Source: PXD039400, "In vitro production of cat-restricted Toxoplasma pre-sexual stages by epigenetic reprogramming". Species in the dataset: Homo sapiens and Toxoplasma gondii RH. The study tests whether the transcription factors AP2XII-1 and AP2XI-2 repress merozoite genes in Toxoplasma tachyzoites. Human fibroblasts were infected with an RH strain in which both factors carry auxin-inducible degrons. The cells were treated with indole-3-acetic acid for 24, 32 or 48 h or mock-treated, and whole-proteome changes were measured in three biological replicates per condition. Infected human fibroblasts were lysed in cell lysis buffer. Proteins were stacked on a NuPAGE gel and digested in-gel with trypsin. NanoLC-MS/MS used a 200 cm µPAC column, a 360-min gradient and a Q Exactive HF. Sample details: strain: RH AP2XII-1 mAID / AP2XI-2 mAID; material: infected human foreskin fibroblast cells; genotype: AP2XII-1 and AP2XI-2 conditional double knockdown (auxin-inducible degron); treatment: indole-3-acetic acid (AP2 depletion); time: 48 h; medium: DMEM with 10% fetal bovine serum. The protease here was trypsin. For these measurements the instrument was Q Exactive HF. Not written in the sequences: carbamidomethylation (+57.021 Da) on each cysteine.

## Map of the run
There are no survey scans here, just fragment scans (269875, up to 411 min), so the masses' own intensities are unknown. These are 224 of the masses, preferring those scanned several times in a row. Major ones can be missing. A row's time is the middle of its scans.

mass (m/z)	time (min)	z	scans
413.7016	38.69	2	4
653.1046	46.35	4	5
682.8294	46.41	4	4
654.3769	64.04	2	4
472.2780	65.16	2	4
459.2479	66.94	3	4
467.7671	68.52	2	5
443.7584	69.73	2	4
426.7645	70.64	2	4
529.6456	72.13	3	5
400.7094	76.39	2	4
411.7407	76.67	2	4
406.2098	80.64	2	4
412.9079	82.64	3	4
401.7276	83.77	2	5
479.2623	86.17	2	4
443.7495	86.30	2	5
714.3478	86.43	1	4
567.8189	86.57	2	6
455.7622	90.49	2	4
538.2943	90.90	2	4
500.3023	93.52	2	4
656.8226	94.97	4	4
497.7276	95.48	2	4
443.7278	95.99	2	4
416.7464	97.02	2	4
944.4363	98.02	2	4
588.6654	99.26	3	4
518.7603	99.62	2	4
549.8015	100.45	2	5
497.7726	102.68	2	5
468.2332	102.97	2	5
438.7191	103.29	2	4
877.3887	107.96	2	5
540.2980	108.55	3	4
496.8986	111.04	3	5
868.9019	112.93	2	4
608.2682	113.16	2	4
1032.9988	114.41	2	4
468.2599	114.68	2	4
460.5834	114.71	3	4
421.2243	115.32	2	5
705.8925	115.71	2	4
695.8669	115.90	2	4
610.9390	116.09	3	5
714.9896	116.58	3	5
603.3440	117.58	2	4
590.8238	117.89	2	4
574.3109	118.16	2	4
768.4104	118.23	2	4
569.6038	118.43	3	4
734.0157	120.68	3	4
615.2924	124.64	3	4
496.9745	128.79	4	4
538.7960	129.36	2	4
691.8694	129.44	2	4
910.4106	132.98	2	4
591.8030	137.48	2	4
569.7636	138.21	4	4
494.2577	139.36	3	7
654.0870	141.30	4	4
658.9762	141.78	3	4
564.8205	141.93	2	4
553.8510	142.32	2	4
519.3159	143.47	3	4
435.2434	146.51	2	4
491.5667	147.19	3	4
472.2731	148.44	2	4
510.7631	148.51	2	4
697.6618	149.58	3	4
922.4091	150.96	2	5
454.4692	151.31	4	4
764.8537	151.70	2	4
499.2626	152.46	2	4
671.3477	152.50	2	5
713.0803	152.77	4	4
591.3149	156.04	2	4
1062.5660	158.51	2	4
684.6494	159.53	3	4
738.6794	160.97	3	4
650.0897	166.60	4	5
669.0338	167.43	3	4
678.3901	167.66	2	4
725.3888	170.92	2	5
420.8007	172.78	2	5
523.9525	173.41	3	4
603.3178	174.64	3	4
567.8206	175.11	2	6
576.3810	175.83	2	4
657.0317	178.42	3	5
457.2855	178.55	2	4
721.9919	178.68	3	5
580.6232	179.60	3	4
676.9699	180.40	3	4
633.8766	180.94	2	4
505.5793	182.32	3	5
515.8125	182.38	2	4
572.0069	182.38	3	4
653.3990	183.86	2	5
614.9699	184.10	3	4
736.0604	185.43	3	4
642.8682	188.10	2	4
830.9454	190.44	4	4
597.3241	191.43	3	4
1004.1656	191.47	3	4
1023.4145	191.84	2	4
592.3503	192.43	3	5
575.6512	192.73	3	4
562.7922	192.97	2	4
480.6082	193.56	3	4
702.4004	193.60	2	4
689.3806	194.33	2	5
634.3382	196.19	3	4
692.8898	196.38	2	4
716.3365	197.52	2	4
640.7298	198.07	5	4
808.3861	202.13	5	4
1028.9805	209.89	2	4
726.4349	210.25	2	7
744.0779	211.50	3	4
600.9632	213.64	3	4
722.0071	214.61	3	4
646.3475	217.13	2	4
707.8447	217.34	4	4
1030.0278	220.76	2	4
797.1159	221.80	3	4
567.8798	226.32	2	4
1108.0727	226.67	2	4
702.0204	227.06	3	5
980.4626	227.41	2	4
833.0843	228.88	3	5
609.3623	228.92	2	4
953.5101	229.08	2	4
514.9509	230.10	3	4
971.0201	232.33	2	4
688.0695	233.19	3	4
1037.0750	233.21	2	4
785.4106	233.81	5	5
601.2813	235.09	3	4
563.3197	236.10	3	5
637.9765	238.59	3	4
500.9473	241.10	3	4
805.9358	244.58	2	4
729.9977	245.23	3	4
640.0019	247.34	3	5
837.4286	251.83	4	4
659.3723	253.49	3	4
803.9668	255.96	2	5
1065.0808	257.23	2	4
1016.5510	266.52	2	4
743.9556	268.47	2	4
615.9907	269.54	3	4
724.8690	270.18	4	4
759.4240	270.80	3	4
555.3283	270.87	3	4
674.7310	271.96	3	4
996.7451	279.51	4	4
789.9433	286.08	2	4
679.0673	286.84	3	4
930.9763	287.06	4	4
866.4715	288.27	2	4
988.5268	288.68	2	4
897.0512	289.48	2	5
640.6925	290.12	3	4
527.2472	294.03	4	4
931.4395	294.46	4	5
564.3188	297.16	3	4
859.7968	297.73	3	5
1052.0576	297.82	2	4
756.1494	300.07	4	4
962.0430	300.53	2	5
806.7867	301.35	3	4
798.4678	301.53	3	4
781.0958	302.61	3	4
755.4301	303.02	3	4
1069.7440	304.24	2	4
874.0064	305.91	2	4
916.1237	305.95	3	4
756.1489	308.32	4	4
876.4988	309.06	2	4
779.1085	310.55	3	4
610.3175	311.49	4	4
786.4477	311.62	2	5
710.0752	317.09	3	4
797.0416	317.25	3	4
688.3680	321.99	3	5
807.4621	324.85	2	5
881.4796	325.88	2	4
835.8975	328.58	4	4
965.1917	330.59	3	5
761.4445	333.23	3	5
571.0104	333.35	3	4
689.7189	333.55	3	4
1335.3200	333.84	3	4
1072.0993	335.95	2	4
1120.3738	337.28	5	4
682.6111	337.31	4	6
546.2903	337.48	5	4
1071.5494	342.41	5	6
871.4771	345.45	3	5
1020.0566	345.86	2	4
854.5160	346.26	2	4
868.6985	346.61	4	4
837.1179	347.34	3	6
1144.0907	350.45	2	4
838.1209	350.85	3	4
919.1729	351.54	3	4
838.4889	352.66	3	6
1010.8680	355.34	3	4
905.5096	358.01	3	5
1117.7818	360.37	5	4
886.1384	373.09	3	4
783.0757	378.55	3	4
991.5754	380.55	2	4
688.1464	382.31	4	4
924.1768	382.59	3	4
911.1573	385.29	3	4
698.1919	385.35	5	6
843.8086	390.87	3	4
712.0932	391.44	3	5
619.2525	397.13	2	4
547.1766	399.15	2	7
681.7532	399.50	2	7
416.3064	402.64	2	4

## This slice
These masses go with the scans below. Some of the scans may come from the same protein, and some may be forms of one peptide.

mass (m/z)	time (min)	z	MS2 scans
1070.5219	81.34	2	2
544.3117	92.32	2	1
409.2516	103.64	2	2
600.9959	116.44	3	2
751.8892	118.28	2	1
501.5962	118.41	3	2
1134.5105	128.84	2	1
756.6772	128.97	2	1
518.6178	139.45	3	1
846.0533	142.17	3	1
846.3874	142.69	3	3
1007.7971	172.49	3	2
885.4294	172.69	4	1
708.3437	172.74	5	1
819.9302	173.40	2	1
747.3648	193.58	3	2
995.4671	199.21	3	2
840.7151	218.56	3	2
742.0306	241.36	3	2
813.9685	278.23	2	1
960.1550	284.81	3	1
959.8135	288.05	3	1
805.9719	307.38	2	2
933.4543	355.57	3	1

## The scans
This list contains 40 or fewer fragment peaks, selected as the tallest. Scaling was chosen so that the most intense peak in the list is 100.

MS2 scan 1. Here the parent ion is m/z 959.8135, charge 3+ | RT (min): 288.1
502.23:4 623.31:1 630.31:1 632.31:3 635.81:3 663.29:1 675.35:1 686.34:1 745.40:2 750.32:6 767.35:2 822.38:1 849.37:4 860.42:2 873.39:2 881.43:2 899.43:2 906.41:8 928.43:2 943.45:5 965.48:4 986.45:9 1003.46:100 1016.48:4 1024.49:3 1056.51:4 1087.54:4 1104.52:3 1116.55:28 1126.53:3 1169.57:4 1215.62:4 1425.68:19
Peptide call: GKLEGM(ox)IDGAVNSFLNVLPGVSACQER (90%)
Explained peaks: 502.23 is y(9)++ | 632.31 is b(6) | 635.81 is b(13)-H2O++ | 663.29 is y(5) | 745.40 is b(7) | 750.32 is y(6) | 849.37 is y(7) | 860.42 is b(8) | 881.43 is b(17)++ | 899.43 is b(9)-H2O | 906.41 is y(8) | 986.45 is y(9)-NH3 | 1003.46 is y(9) | 1087.54 is b(11) | 1116.55 is y(10) | 1215.62 is y(11)

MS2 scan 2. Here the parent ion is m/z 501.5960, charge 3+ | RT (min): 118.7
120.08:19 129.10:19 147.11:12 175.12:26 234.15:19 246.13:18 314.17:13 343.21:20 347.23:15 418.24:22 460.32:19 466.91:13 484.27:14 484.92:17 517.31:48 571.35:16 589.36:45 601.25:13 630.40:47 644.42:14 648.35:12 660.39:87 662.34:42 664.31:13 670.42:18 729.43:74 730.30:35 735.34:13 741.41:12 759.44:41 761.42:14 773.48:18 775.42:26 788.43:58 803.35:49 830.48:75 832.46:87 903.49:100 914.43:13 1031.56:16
Peptide call: GGGDGKEELAELLSK (99%)
Explained peaks: 129.10 is y(1)-H2O | 147.11 is y(1) | 234.15 is y(2) | 314.17 is int(ELA) | 347.23 is y(3) | 460.32 is y(4) | 571.35 is y(5)-H2O | 589.36 is y(5) | 601.25 is b(7) | 660.39 is y(6) | 730.30 is b(8) | 773.48 is y(7) | 914.43 is b(10) | 1031.56 is y(9)

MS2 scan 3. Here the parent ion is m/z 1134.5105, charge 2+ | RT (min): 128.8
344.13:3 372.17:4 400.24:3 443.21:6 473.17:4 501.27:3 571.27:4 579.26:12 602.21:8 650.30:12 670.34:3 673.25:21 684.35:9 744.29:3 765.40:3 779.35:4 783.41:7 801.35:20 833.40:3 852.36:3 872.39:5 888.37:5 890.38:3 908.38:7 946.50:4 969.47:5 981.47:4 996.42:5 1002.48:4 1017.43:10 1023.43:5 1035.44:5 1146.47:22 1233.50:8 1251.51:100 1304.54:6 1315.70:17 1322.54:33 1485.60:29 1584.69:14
Peptide call: IAGWGAQVYAPMDEEAKSEES (90%)
Explained peaks: 344.13 is int(PMD) | 372.17 is int(AGWG) | 443.21 is int(WGAQ) | 473.17 is int(PMDE) | 579.26 is y(5) | 602.21 is int(PMDEE) | 650.30 is y(6) | 673.25 is int(PMDEEA) | 684.35 is b(7) | 765.40 is b(8)-H2O | 779.35 is y(7) | 783.41 is b(8) | 890.38 is y(8)-H2O | 908.38 is y(8) | 946.50 is b(9) | 1023.43 is y(9) | 1233.50 is y(11)-H2O | 1251.51 is y(11) | 1304.54 is y(12)-H2O | 1322.54 is y(12) | 1485.60 is y(13) | 1584.69 is y(14)

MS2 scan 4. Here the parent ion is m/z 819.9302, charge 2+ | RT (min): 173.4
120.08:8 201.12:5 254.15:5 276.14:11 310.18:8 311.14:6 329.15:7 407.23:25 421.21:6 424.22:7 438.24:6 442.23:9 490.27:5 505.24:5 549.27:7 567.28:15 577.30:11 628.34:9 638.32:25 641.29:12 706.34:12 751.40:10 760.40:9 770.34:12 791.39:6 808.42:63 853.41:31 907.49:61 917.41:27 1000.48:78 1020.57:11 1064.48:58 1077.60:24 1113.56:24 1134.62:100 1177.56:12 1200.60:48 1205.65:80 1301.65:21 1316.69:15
Peptide call: SAFQAGGIVGLAEQYK (99%)
Explained peaks: 120.08 is imm F | 276.14 is int(FQ) | 310.18 is y(2) | 311.14 is int(AEQ-H2O) | 329.15 is int(AEQ) | 421.21 is y(3)-NH3 | 438.24 is y(3) | 442.23 is int(LAEQ) | 505.24 is b(5) | 549.27 is y(4)-H2O | 567.28 is y(4) | 638.32 is y(5) | 751.40 is y(6) | 791.39 is y(7)-NH3 | 808.42 is y(7) | 907.49 is y(8) | 1020.57 is y(9) | 1077.60 is y(10) | 1134.62 is y(11) | 1205.65 is y(12) | 1316.69 is y(13)-NH3
Probable second peptide in the scan: ISATSIFFESM(ox)PYK, 2+, precursor 818.90. Ions: 201.12 is b(2) | 407.23 is y(3) | 641.29 is y(5) | 770.34 is y(6) | 917.41 is y(7) | 1064.48 is y(8) | 1177.56 is y(9)

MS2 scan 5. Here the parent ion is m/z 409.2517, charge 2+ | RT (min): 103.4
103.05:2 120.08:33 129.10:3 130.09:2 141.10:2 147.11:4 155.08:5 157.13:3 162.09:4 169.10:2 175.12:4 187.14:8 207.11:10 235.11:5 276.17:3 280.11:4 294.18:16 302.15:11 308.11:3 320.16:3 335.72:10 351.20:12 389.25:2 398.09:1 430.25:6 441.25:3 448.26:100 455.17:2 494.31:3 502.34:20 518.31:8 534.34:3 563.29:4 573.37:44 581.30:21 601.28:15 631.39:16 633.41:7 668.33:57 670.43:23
Peptide call: FPALTIR (99%)
Explained peaks: 120.08 is imm F | 175.12 is y(1) | 335.72 is y(6)++ | 389.25 is y(3) | 502.34 is y(4) | 573.37 is y(5) | 670.43 is y(6)

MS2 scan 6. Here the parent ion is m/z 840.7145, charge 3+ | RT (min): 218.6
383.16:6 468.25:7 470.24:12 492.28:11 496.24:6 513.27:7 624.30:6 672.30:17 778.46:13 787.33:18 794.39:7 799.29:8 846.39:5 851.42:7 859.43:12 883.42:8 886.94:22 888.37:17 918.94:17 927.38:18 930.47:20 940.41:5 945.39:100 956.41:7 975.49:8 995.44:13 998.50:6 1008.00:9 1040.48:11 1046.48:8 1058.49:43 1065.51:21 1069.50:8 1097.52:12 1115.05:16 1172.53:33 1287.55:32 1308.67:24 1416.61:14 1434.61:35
Peptide call: GLDNLQGMSGLFDNLGTDSDGEHK (99%)
Explained peaks: 383.16 is b(4)-NH3 | 470.24 is y(4) | 496.24 is b(5)-NH3 | 513.27 is b(5) | 624.30 is b(6)-NH3 | 672.30 is y(6) | 787.33 is y(7) | 846.39 is y(16)++ | 888.37 is y(8) | 927.38 is y(9)-H2O | 940.41 is y(18)++ | 945.39 is y(9) | 956.41 is b(10)-NH3 | 995.44 is y(19)-H2O++ | 1040.48 is y(10)-H2O | 1058.49 is y(10) | 1069.50 is b(11)-NH3 | 1172.53 is y(11) | 1287.55 is y(12) | 1416.61 is y(13)-H2O | 1434.61 is y(13)

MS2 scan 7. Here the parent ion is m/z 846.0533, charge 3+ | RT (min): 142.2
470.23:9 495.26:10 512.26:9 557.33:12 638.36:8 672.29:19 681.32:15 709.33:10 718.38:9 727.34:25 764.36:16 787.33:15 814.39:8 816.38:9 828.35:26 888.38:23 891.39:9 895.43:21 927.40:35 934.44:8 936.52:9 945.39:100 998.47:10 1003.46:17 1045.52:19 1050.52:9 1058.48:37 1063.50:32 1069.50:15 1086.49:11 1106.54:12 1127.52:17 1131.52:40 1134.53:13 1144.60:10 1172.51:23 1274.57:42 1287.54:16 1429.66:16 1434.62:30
Compared with scan 6, this peptide measures about 16.02 Da heavier. Recurring here: that scan's y(6), y(7), y(8), y(9), y(10), y(11), y(12) and y(13).
Peptide call: GLDNLQGM(ox)SGLFDNLGTDSDGEHK (90%)
Explained peaks: 470.23 is y(4) | 495.26 is b(5)-H2O | 672.29 is y(6) | 681.32 is b(7)-NH3 | 787.33 is y(7) | 828.35 is b(8)-NH3 | 888.38 is y(8) | 945.39 is y(9) | 1058.48 is y(10) | 1172.51 is y(11) | 1287.54 is y(12) | 1434.62 is y(13)

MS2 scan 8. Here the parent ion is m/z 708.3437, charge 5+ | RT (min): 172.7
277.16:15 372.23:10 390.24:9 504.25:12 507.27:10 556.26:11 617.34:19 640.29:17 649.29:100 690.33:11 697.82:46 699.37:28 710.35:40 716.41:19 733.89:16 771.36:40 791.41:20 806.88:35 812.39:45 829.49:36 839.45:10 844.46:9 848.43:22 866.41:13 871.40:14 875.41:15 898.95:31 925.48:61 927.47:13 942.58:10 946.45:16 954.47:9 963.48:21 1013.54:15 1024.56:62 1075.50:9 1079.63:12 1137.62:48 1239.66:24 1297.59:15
Peptide call: KPGDRDADNAAADPFAETNDAGVCHILVLSGGGAR (90%)
Explained peaks: 504.25 is y(6) | 556.26 is b(11)++ | 617.34 is y(7) | 640.29 is b(13)-H2O++ | 649.29 is b(13)++ | 697.82 is b(14)++ | 699.37 is y(8)-NH3 | 716.41 is y(8) | 733.89 is y(15)++ | 771.36 is b(15)++ | 791.41 is y(16)++ | 806.88 is b(16)++ | 829.49 is y(9) | 848.43 is y(17)++ | 871.40 is b(17)++ | 898.95 is y(18)++ | 942.58 is y(10) | 954.47 is y(19)-H2O++ | 963.48 is y(19)++ | 1079.63 is y(11) | 1239.66 is y(12) | 1297.59 is b(13)

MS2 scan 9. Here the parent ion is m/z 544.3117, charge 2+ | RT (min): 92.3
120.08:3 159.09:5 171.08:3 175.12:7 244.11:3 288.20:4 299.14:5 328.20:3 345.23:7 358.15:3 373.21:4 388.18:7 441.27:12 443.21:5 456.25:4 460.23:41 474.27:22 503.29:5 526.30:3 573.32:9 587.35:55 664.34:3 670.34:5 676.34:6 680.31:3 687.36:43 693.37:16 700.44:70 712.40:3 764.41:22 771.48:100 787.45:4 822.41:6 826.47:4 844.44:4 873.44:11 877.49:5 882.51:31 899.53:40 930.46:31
Peptide call: STQALLELGR (99%)
Explained peaks: 171.08 is b(2)-H2O | 175.12 is y(1) | 299.14 is b(3)-H2O | 328.20 is y(3)-NH3 | 345.23 is y(3) | 388.18 is b(4) | 441.27 is y(8)-H2O++ | 474.27 is y(4) | 587.35 is y(5) | 700.44 is y(6) | 771.48 is y(7) | 882.51 is y(8)-NH3 | 899.53 is y(8)

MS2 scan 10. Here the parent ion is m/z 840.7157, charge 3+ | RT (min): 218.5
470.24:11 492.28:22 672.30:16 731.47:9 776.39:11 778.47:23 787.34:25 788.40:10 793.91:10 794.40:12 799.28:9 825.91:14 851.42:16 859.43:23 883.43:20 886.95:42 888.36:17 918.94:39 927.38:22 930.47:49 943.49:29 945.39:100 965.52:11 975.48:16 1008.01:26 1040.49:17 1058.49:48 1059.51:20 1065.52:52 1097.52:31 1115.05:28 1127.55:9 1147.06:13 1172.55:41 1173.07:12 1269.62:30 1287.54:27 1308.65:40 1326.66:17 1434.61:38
Same precursor as scan 6 and at about the same time. Shared peaks include that scan's y(4), y(6), y(8), y(9), y(10), y(12) and y(13).
Peptide call: GLDNLQGMSGLFDNLGTDSDGEHK (90%)
Explained peaks: 470.24 is y(4) | 672.30 is y(6) | 888.36 is y(8) | 927.38 is y(9)-H2O | 945.39 is y(9) | 1058.49 is y(10) | 1287.54 is y(12) | 1434.61 is y(13)

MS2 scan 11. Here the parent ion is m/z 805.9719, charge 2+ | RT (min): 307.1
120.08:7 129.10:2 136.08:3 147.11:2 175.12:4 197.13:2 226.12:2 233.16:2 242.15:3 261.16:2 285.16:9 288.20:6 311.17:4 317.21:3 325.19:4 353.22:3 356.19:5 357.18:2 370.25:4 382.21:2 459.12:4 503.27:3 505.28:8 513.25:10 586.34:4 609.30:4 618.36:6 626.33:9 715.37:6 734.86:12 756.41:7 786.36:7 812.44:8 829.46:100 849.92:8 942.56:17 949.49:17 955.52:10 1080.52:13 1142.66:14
Peptide call: LGNLASLLPNLGMIGK (98%)
Explained peaks: 129.10 is y(1)-H2O | 147.11 is y(1) | 285.16 is b(3) | 317.21 is y(3) | 325.19 is int(LPN) | 356.19 is int(GNLA) | 382.21 is int(PNLG) | 505.28 is y(5) | 513.25 is int(PNLGM) | 618.36 is y(6) | 626.33 is int(PNLGMI) | 715.37 is y(7)-NH3 | 812.44 is y(8)-NH3 | 829.46 is y(8) | 942.56 is y(9) | 1142.66 is y(11)

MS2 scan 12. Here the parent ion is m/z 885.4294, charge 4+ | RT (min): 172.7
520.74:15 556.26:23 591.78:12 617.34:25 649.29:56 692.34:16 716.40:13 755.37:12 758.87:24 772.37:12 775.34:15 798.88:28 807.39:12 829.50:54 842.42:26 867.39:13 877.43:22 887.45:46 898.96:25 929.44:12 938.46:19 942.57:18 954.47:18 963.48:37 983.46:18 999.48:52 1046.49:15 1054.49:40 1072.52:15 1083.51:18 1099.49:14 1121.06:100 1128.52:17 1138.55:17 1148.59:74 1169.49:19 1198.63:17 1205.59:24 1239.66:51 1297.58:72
Peptide call: KPGDRDADNAAADPFAETNDAGVCHILVLSGGGAR with an M+1 precursor (90%)
Explained peaks: 520.74 is b(10)++ | 556.26 is b(11)++ | 591.78 is b(12)++ | 617.34 is y(7) | 649.29 is b(13)++ | 716.40 is y(8) | 829.50 is y(9) | 898.96 is y(18)++ | 942.57 is y(10) | 954.47 is y(19)-H2O++ | 963.48 is y(19)++ | 1072.52 is y(21)++ | 1121.06 is y(22)++ | 1205.59 is y(24)-NH3++ | 1239.66 is y(12) | 1297.58 is b(13)

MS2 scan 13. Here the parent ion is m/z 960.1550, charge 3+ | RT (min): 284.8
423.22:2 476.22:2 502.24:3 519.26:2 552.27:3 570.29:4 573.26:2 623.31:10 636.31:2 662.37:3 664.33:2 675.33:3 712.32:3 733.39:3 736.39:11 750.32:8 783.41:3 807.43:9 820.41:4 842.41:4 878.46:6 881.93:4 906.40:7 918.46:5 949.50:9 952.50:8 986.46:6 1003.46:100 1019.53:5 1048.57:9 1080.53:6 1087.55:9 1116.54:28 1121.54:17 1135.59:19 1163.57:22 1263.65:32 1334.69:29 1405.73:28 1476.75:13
Peptide call: GKLEGM(ox)IDGAVNSFLNVLPGVSACQER with an M+1 precursor (40%) / GKLEGM(ox)IDGAVN(deam)SFLNVLPGVSACQER (10%) / GKLEGM(ox)IDGAVNSFLN(deam)VLPGVSACQER (10%)
Explained peaks, taking the likeliest candidate: 502.24 is y(9)++ | 636.31 is b(13)-NH3++ | 750.32 is y(6) | 842.41 is b(8)-H2O | 906.40 is y(8) | 1003.46 is y(9) | 1087.55 is b(11) | 1116.54 is y(10)

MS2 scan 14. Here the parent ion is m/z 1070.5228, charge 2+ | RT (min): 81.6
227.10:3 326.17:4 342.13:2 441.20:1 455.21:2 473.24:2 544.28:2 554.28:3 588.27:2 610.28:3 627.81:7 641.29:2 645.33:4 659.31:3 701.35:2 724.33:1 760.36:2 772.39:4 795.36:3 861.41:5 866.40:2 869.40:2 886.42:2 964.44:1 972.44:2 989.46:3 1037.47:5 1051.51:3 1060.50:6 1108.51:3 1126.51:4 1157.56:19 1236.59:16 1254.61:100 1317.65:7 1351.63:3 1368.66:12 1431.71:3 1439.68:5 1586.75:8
Peptide call: IDPEVFANPPAQTDNAAGNAK (99%)
Explained peaks: 227.10 is int(PE) | 326.17 is b(3) | 342.13 is int(DPE) | 441.20 is int(DPEV) | 455.21 is b(4) | 473.24 is int(PEVF) | 544.28 is int(PEVFA) | 554.28 is b(5) | 610.28 is int(PPAQTD) | 627.81 is y(13)++ | 645.33 is y(7) | 701.35 is b(6) | 760.36 is y(8) | 772.39 is b(7) | 861.41 is y(9) | 869.40 is b(8)-NH3 | 886.42 is b(8) | 972.44 is y(10)-NH3 | 989.46 is y(10) | 1060.50 is y(11) | 1157.56 is y(12) | 1236.59 is y(13)-H2O | 1254.61 is y(13) | 1351.63 is y(14)-NH3 | 1368.66 is y(14) | 1439.68 is y(15) | 1586.75 is y(16)

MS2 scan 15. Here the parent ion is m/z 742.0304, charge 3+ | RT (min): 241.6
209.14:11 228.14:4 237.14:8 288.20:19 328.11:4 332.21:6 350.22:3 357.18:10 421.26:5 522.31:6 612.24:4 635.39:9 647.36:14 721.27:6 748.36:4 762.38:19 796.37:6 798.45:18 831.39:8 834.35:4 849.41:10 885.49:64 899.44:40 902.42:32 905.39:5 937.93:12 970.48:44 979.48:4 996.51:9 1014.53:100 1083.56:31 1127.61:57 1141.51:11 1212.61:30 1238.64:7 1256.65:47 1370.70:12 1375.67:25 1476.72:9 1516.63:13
Peptide call: HVIAPDDTYELAHDLMDLR (99%)
Explained peaks: 209.14 is a(2) | 237.14 is b(2) | 288.20 is y(2) | 328.11 is int(PDD) | 332.21 is b(3)-H2O | 350.22 is b(3) | 421.26 is b(4) | 647.36 is y(5) | 721.27 is int(PDDTYE) | 748.36 is b(7) | 762.38 is y(6) | 849.41 is b(8) | 899.44 is y(7) | 902.42 is y(15)++ | 937.93 is y(16)++ | 970.48 is y(8) | 1083.56 is y(9) | 1141.51 is b(10) | 1212.61 is y(10) | 1375.67 is y(11) | 1476.72 is y(12)
Probable second peptide in the scan: LNELESYLYALR, 2+, precursor 742.40. Ions: 228.14 is b(2) | 357.18 is b(3) | 522.31 is y(4) | 635.39 is y(5) | 798.45 is y(6) | 885.49 is y(7) | 1014.53 is y(8) | 1127.61 is y(9) | 1256.65 is y(10) | 1370.70 is y(11)

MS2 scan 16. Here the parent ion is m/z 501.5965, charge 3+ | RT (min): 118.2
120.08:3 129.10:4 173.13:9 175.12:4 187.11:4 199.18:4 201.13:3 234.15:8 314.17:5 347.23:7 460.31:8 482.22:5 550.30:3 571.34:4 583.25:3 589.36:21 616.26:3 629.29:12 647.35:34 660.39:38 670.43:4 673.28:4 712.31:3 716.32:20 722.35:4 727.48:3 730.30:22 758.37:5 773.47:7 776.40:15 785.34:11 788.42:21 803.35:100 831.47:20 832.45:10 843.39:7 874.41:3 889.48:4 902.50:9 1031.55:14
The same precursor as scan 2. The peaks in common include that scan's b(8), y(2), y(3), y(4), y(5), y(6), y(7) and y(9).
Peptide call: GGGDGKEELAELLSK (99%)
Explained peaks: 129.10 is y(1)-H2O | 234.15 is y(2) | 314.17 is int(ELA) | 347.23 is y(3) | 460.31 is y(4) | 571.34 is y(5)-H2O | 583.25 is b(7)-H2O | 589.36 is y(5) | 660.39 is y(6) | 730.30 is b(8) | 773.47 is y(7) | 843.39 is b(9) | 1031.55 is y(9)
Probable second peptide in the scan: LLEPFEVR, 2+, precursor 501.79. Ions: 175.12 is y(1) | 550.30 is y(4) | 647.35 is y(5) | 776.40 is y(6) | 889.48 is y(7)

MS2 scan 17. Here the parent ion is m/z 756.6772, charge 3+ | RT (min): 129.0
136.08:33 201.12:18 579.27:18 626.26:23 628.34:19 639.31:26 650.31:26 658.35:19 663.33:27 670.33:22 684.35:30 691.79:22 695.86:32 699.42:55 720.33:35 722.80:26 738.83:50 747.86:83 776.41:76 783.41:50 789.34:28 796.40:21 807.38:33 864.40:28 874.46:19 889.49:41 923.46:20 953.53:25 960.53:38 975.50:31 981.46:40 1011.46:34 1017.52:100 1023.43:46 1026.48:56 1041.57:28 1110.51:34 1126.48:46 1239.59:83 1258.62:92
The same neutral mass as scan 3, in a different charge state and at about the same time. Shared peaks include that scan's b(7), b(8), y(5), y(6) and y(9).
Peptide call: IAGWGAQVYAPMDEEAKSEES (90%)
Explained peaks: 136.08 is imm Y | 579.27 is y(5) | 626.26 is y(11)++ | 650.31 is y(6) | 684.35 is b(7) | 783.41 is b(8) | 1017.52 is b(10) | 1023.43 is y(9)

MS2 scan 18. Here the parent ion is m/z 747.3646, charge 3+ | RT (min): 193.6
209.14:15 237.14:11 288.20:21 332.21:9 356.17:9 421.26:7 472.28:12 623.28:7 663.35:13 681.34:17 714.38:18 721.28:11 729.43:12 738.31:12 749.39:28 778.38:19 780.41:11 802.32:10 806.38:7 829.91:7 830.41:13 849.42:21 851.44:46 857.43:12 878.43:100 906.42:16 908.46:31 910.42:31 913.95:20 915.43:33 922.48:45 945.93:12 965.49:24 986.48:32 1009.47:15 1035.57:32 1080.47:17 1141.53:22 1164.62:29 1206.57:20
Compared with scan 15, the neutral mass is about 16.00 Da heavier. Recurring here: that scan's b(2), b(4), b(8), b(10) and y(2). Moved by the same mass, divided by the ion's charge: scan 15's y(5) to 663.35, y(6) to 778.38, y(7) to 915.43, y(8) to 986.48, y(15)++ to 910.42.
Peptide call: HVIAPDDTYELAHDLM(ox)DLR (99%)
Explained peaks: 209.14 is a(2) | 237.14 is b(2) | 288.20 is y(2) | 332.21 is b(3)-H2O | 421.26 is b(4) | 663.35 is y(5) | 714.38 is y(6)-CH4SO | 778.38 is y(6) | 849.42 is b(8) | 851.44 is y(7)-CH4SO | 910.42 is y(15)++ | 915.43 is y(7) | 922.48 is y(8)-CH4SO | 945.93 is y(16)++ | 986.48 is y(8) | 1035.57 is y(9)-CH4SO | 1141.53 is b(10)

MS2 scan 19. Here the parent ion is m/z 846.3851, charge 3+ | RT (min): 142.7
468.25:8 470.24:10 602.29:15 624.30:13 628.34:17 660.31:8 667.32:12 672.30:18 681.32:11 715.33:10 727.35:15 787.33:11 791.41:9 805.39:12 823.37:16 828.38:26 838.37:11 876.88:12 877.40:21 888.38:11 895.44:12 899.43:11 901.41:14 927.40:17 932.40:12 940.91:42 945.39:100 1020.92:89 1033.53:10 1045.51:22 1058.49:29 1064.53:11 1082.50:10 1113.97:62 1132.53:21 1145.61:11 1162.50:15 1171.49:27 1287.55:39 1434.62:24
Peptide call: GLDNLQGM(ox)SGLFDNLGTDSDGEHK with an M+1 precursor (90%)
Explained peaks: 470.24 is y(4) | 624.30 is b(6)-NH3 | 672.30 is y(6) | 681.32 is b(7)-NH3 | 787.33 is y(7) | 888.38 is y(8) | 932.40 is b(9) | 945.39 is y(9) | 1058.49 is y(10) | 1287.55 is y(12) | 1434.62 is y(13)

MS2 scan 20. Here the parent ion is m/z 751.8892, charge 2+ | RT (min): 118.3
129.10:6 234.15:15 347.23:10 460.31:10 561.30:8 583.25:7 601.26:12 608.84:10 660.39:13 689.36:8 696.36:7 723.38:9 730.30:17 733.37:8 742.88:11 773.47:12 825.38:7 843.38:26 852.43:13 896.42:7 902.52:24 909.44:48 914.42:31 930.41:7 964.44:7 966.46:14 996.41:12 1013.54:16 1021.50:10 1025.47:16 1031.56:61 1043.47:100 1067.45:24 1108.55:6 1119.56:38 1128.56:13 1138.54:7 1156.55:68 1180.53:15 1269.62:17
Same neutral mass as scan 2, in a different charge state and at about the same time. Recurring here: scan 2's b(8), b(10), y(2), y(3), y(4), y(6), y(7) and y(9).
Peptide call: GGGDGKEELAELLSK (99%)
Explained peaks: 129.10 is y(1)-H2O | 234.15 is y(2) | 347.23 is y(3) | 460.31 is y(4) | 583.25 is b(7)-H2O | 601.26 is b(7) | 608.84 is y(11)++ | 660.39 is y(6) | 723.38 is y(14)++ | 730.30 is b(8) | 742.88 is p-H2O++ | 773.47 is y(7) | 825.38 is b(9)-H2O | 843.38 is b(9) | 896.42 is b(10)-H2O | 902.52 is y(8) | 914.42 is b(10) | 1031.56 is y(9) | 1043.47 is b(11) | 1128.56 is a(12) | 1138.54 is b(12)-H2O | 1156.55 is b(12) | 1269.62 is b(13)

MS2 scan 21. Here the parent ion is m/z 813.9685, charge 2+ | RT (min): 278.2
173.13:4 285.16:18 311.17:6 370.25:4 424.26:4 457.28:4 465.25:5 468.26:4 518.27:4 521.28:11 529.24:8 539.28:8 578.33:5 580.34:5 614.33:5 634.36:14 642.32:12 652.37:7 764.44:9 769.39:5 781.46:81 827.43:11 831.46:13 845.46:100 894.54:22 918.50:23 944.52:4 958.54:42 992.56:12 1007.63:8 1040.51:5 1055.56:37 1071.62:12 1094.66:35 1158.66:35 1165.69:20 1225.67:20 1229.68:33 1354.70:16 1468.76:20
Relative to scan 11, the neutral mass is about 15.99 Da heavier. Shared peaks include that scan's b(3). Moved by the same mass: scan 11's y(5) to 521.28, y(6) to 634.36, y(8) to 845.46, y(9) to 958.54, y(11) to 1158.66.
Peptide call: LGNLASLLPNLGM(ox)IGK (99%)
Explained peaks: 285.16 is b(3) | 457.28 is y(5)-CH4SO | 521.28 is y(5) | 529.24 is int(PNLGM(ox)) | 539.28 is b(6)-NH3 | 634.36 is y(6) | 642.32 is int(PNLGM(ox)I) | 652.37 is b(7)-NH3 | 781.46 is y(8)-CH4SO | 845.46 is y(8) | 894.54 is y(9)-CH4SO | 958.54 is y(9) | 1007.63 is y(10)-CH4SO | 1071.62 is y(10) | 1094.66 is y(11)-CH4SO | 1158.66 is y(11) | 1229.68 is y(12)

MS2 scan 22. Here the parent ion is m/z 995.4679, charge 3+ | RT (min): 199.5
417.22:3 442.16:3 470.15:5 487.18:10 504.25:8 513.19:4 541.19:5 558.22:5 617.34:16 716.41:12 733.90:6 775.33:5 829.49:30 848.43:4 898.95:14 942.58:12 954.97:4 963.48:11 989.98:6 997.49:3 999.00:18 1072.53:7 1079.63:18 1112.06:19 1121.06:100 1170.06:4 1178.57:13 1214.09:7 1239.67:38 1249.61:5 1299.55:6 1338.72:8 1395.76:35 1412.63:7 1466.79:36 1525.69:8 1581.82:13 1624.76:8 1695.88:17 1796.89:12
Against scan 8, the neutral mass is about 553.30 Da lighter. Shared peaks include that scan's y(9), y(10), y(11), y(12), y(15)++, y(17)++, y(18)++ and y(19)++.
Peptide call: DADNAAADPFAETNDAGVCHILVLSGGGAR (99%)
Explained peaks: 417.22 is y(5) | 470.15 is b(5)-NH3 | 487.18 is b(5) | 504.25 is y(6) | 541.19 is b(6)-NH3 | 558.22 is b(6) | 617.34 is y(7) | 716.41 is y(8) | 733.90 is y(15)++ | 829.49 is y(9) | 848.43 is y(17)++ | 898.95 is y(18)++ | 942.58 is y(10) | 954.97 is y(19)-NH3++ | 963.48 is y(19)++ | 989.98 is y(20)-H2O++ | 999.00 is y(20)++ | 1072.53 is y(21)++ | 1079.63 is y(11) | 1112.06 is y(22)-H2O++ | 1121.06 is y(22)++ | 1170.06 is y(23)-NH3++ | 1178.57 is y(23)++ | 1214.09 is y(24)++ | 1239.67 is y(12) | 1249.61 is y(25)++ | 1338.72 is y(13) | 1395.76 is y(14) | 1466.79 is y(15) | 1581.82 is y(16) | 1695.88 is y(17) | 1796.89 is y(18)

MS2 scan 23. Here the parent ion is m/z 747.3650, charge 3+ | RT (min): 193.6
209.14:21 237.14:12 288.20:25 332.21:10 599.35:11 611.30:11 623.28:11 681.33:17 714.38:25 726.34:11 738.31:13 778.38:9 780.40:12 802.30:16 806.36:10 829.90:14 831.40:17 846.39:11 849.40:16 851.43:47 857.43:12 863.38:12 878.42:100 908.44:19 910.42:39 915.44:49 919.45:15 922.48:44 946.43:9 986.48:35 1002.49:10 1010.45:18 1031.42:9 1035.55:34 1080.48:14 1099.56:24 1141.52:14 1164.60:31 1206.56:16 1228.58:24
The same precursor as scan 18 and at about the same time. The peaks in common include that scan's b(2), b(8), b(10), y(2), y(6), y(7), y(8) and y(15)++.
Peptide call: HVIAPDDTYELAHDLM(ox)DLR (99%)
Explained peaks: 209.14 is a(2) | 237.14 is b(2) | 288.20 is y(2) | 332.21 is b(3)-H2O | 599.35 is y(5)-CH4SO | 714.38 is y(6)-CH4SO | 778.38 is y(6) | 831.40 is b(8)-H2O | 849.40 is b(8) | 910.42 is y(15)++ | 915.44 is y(7) | 922.48 is y(8)-CH4SO | 986.48 is y(8) | 1002.49 is y(17)++ | 1099.56 is y(9) | 1141.52 is b(10) | 1164.60 is y(10)-CH4SO | 1228.58 is y(10)

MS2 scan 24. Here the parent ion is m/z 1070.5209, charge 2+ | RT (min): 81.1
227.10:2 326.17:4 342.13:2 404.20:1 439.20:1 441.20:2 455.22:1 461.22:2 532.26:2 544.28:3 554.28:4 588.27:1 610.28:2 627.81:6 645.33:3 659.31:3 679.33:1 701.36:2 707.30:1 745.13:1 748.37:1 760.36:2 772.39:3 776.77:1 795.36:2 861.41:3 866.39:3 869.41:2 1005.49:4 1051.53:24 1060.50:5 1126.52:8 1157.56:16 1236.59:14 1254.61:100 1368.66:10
The same precursor as scan 14. The peaks in common include scan 14's y(7), y(8), y(9), y(11), y(12), y(13), y(13)++ and y(14).
Peptide call: IDPEVFANPPAQTDNAAGNAK (99%)
Explained peaks: 227.10 is int(PE) | 326.17 is b(3) | 342.13 is int(DPE) | 441.20 is int(DPEV) | 455.22 is b(4) | 544.28 is int(PEVFA) | 554.28 is b(5) | 610.28 is int(PPAQTD) | 627.81 is y(13)++ | 645.33 is y(7) | 701.36 is b(6) | 760.36 is y(8) | 772.39 is b(7) | 861.41 is y(9) | 869.41 is b(8)-NH3 | 1060.50 is y(11) | 1157.56 is y(12) | 1236.59 is y(13)-H2O | 1254.61 is y(13) | 1368.66 is y(14)

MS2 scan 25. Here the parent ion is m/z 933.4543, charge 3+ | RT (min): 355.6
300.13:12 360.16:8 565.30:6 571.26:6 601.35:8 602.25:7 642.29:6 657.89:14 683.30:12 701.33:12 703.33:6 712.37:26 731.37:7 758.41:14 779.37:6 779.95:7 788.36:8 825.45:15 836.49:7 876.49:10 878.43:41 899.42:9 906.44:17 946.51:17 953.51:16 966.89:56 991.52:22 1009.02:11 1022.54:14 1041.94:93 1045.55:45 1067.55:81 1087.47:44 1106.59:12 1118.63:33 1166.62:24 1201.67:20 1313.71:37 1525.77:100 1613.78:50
Peptide call: ASAQQNSGTNQVSPDFVNQIFSMLSK (90%)
Explained peaks: 360.16 is int(PDF) | 565.30 is y(5) | 712.37 is y(6) | 825.45 is y(7) | 953.51 is y(8) | 1067.55 is y(9) | 1087.47 is b(11) | 1166.62 is y(10) | 1525.77 is y(13)

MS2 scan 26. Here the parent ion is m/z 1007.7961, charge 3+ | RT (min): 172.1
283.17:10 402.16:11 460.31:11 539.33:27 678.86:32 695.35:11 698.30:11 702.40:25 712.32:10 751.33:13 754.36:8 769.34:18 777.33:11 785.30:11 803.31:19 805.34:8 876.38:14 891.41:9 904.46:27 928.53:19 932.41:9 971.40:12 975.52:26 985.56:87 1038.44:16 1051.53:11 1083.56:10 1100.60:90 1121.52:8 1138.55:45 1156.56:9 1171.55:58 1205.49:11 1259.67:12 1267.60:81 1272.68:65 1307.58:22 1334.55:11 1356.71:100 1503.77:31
Peptide call: DGETPESSPAEAYASDAATADGPEEIILSK (90%)
Explained peaks: 460.31 is y(4) | 785.30 is b(8)-H2O | 803.31 is b(8) | 928.53 is y(8) | 971.40 is b(10) | 985.56 is y(9) | 1083.56 is y(10)-NH3 | 1100.60 is y(10) | 1272.68 is y(12) | 1334.55 is b(13)

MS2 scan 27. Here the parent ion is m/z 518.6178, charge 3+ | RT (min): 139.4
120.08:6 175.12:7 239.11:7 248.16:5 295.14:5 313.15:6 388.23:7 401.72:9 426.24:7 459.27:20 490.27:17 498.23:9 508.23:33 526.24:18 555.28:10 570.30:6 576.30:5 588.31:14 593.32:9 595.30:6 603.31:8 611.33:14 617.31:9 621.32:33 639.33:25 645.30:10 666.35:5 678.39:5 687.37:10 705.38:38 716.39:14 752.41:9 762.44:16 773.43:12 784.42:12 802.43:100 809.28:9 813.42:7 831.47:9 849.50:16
Peptide call: HTWTLLPSQLETK (99%)
Explained peaks: 239.11 is b(2) | 248.16 is y(2) | 295.14 is int(PSQ-H2O) | 313.15 is int(PSQ) | 401.72 is y(7)++ | 426.24 is int(LPSQ) | 508.23 is b(4)-H2O | 526.24 is b(4) | 555.28 is int(PSQLE) | 611.33 is a(5) | 621.32 is b(5)-H2O | 639.33 is b(5) | 687.37 is y(6)-H2O | 705.38 is y(6) | 752.41 is b(6) | 784.42 is y(7)-H2O | 802.43 is y(7)

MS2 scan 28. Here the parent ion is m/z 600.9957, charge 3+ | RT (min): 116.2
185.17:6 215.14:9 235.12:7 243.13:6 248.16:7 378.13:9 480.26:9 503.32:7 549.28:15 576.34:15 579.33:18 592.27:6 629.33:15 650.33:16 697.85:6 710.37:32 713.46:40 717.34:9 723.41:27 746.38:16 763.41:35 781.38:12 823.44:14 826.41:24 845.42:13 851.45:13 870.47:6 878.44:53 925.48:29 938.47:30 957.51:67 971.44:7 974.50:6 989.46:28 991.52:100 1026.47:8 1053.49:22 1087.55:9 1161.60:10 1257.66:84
Peptide call: VPLPHPCDTAPLAATLK (90%)
Explained peaks: 503.32 is y(5) | 629.33 is y(12)++ | 697.85 is y(13)++ | 713.46 is y(7) | 746.38 is y(14)++ | 851.45 is y(16)++ | 1257.66 is y(12)

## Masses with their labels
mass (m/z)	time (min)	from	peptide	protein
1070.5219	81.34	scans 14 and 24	IDPEVFANPPAQTDNAAGNAK	Phospholipase, patatin family protein (A0A125YYX1)
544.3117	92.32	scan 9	STQALLELGR	Phospholipase, patatin family protein (A0A125YYX1)
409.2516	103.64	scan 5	FPALTIR	Phospholipase, patatin family protein (A0A125YYX1)
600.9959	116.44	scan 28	VPLPHPCDTAPLAATLK	Phospholipase, patatin family protein (A0A125YYX1)
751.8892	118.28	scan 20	GGGDGKEELAELLSK	Phospholipase, patatin family protein (A0A125YYX1)
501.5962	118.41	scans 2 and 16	GGGDGKEELAELLSK	Phospholipase, patatin family protein (A0A125YYX1)
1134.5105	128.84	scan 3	IAGWGAQVYAPMDEEAKSEES	Phospholipase, patatin family protein (A0A125YYX1)
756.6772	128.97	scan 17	IAGWGAQVYAPMDEEAKSEES	Phospholipase, patatin family protein (A0A125YYX1)
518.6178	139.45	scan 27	HTWTLLPSQLETK	Phospholipase, patatin family protein (A0A125YYX1)
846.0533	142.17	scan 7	GLDNLQGM(ox)SGLFDNLGTDSDGEHK	Phospholipase, patatin family protein (A0A125YYX1)
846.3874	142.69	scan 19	GLDNLQGM(ox)SGLFDNLGTDSDGEHK with an M+1 precursor	Phospholipase, patatin family protein (A0A125YYX1)
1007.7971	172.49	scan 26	DGETPESSPAEAYASDAATADGPEEIILSK	Phospholipase, patatin family protein (A0A125YYX1)
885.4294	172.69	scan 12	KPGDRDADNAAADPFAETNDAGVCHILVLSGGGAR with an M+1 precursor	Phospholipase, patatin family protein (A0A125YYX1)
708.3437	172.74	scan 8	KPGDRDADNAAADPFAETNDAGVCHILVLSGGGAR	Phospholipase, patatin family protein (A0A125YYX1)
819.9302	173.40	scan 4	SAFQAGGIVGLAEQYK	Phospholipase, patatin family protein (A0A125YYX1)
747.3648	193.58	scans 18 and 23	HVIAPDDTYELAHDLM(ox)DLR	Phospholipase, patatin family protein (A0A125YYX1)
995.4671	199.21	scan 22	DADNAAADPFAETNDAGVCHILVLSGGGAR	Phospholipase, patatin family protein (A0A125YYX1)
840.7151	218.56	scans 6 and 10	GLDNLQGMSGLFDNLGTDSDGEHK	Phospholipase, patatin family protein (A0A125YYX1)
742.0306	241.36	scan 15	HVIAPDDTYELAHDLMDLR	Phospholipase, patatin family protein (A0A125YYX1)
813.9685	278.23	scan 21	LGNLASLLPNLGM(ox)IGK	Phospholipase, patatin family protein (A0A125YYX1)
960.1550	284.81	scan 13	GKLEGM(ox)IDGAVNSFLNVLPGVSACQER with an M+1 precursor (only a guess)	Phospholipase, patatin family protein (A0A125YYX1), if the peptide is right
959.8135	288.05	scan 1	GKLEGM(ox)IDGAVNSFLNVLPGVSACQER	Phospholipase, patatin family protein (A0A125YYX1)
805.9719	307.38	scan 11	LGNLASLLPNLGMIGK	Phospholipase, patatin family protein (A0A125YYX1)
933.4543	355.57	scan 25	ASAQQNSGTNQVSPDFVNQIFSMLSK	Phospholipase, patatin family protein (A0A125YYX1)

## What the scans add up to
- Scans 1, 2, 3, 4, 5, 6, 7, 8, 9, 10, 11, 12, 14, 15, 16, 17, 18, 19, 20, 21, 22, 23, 24, 25, 26, 27 and 28: 16 peptides of Phospholipase, patatin family protein (TGVEG_232600, A0A125YYX1, Toxoplasma gondii). These scans cover residues 97-177, 205-255, 262-312, 401-417, 451-463, 515-541 and 609-665 of its 665 residues. Scan 13 may belong here too.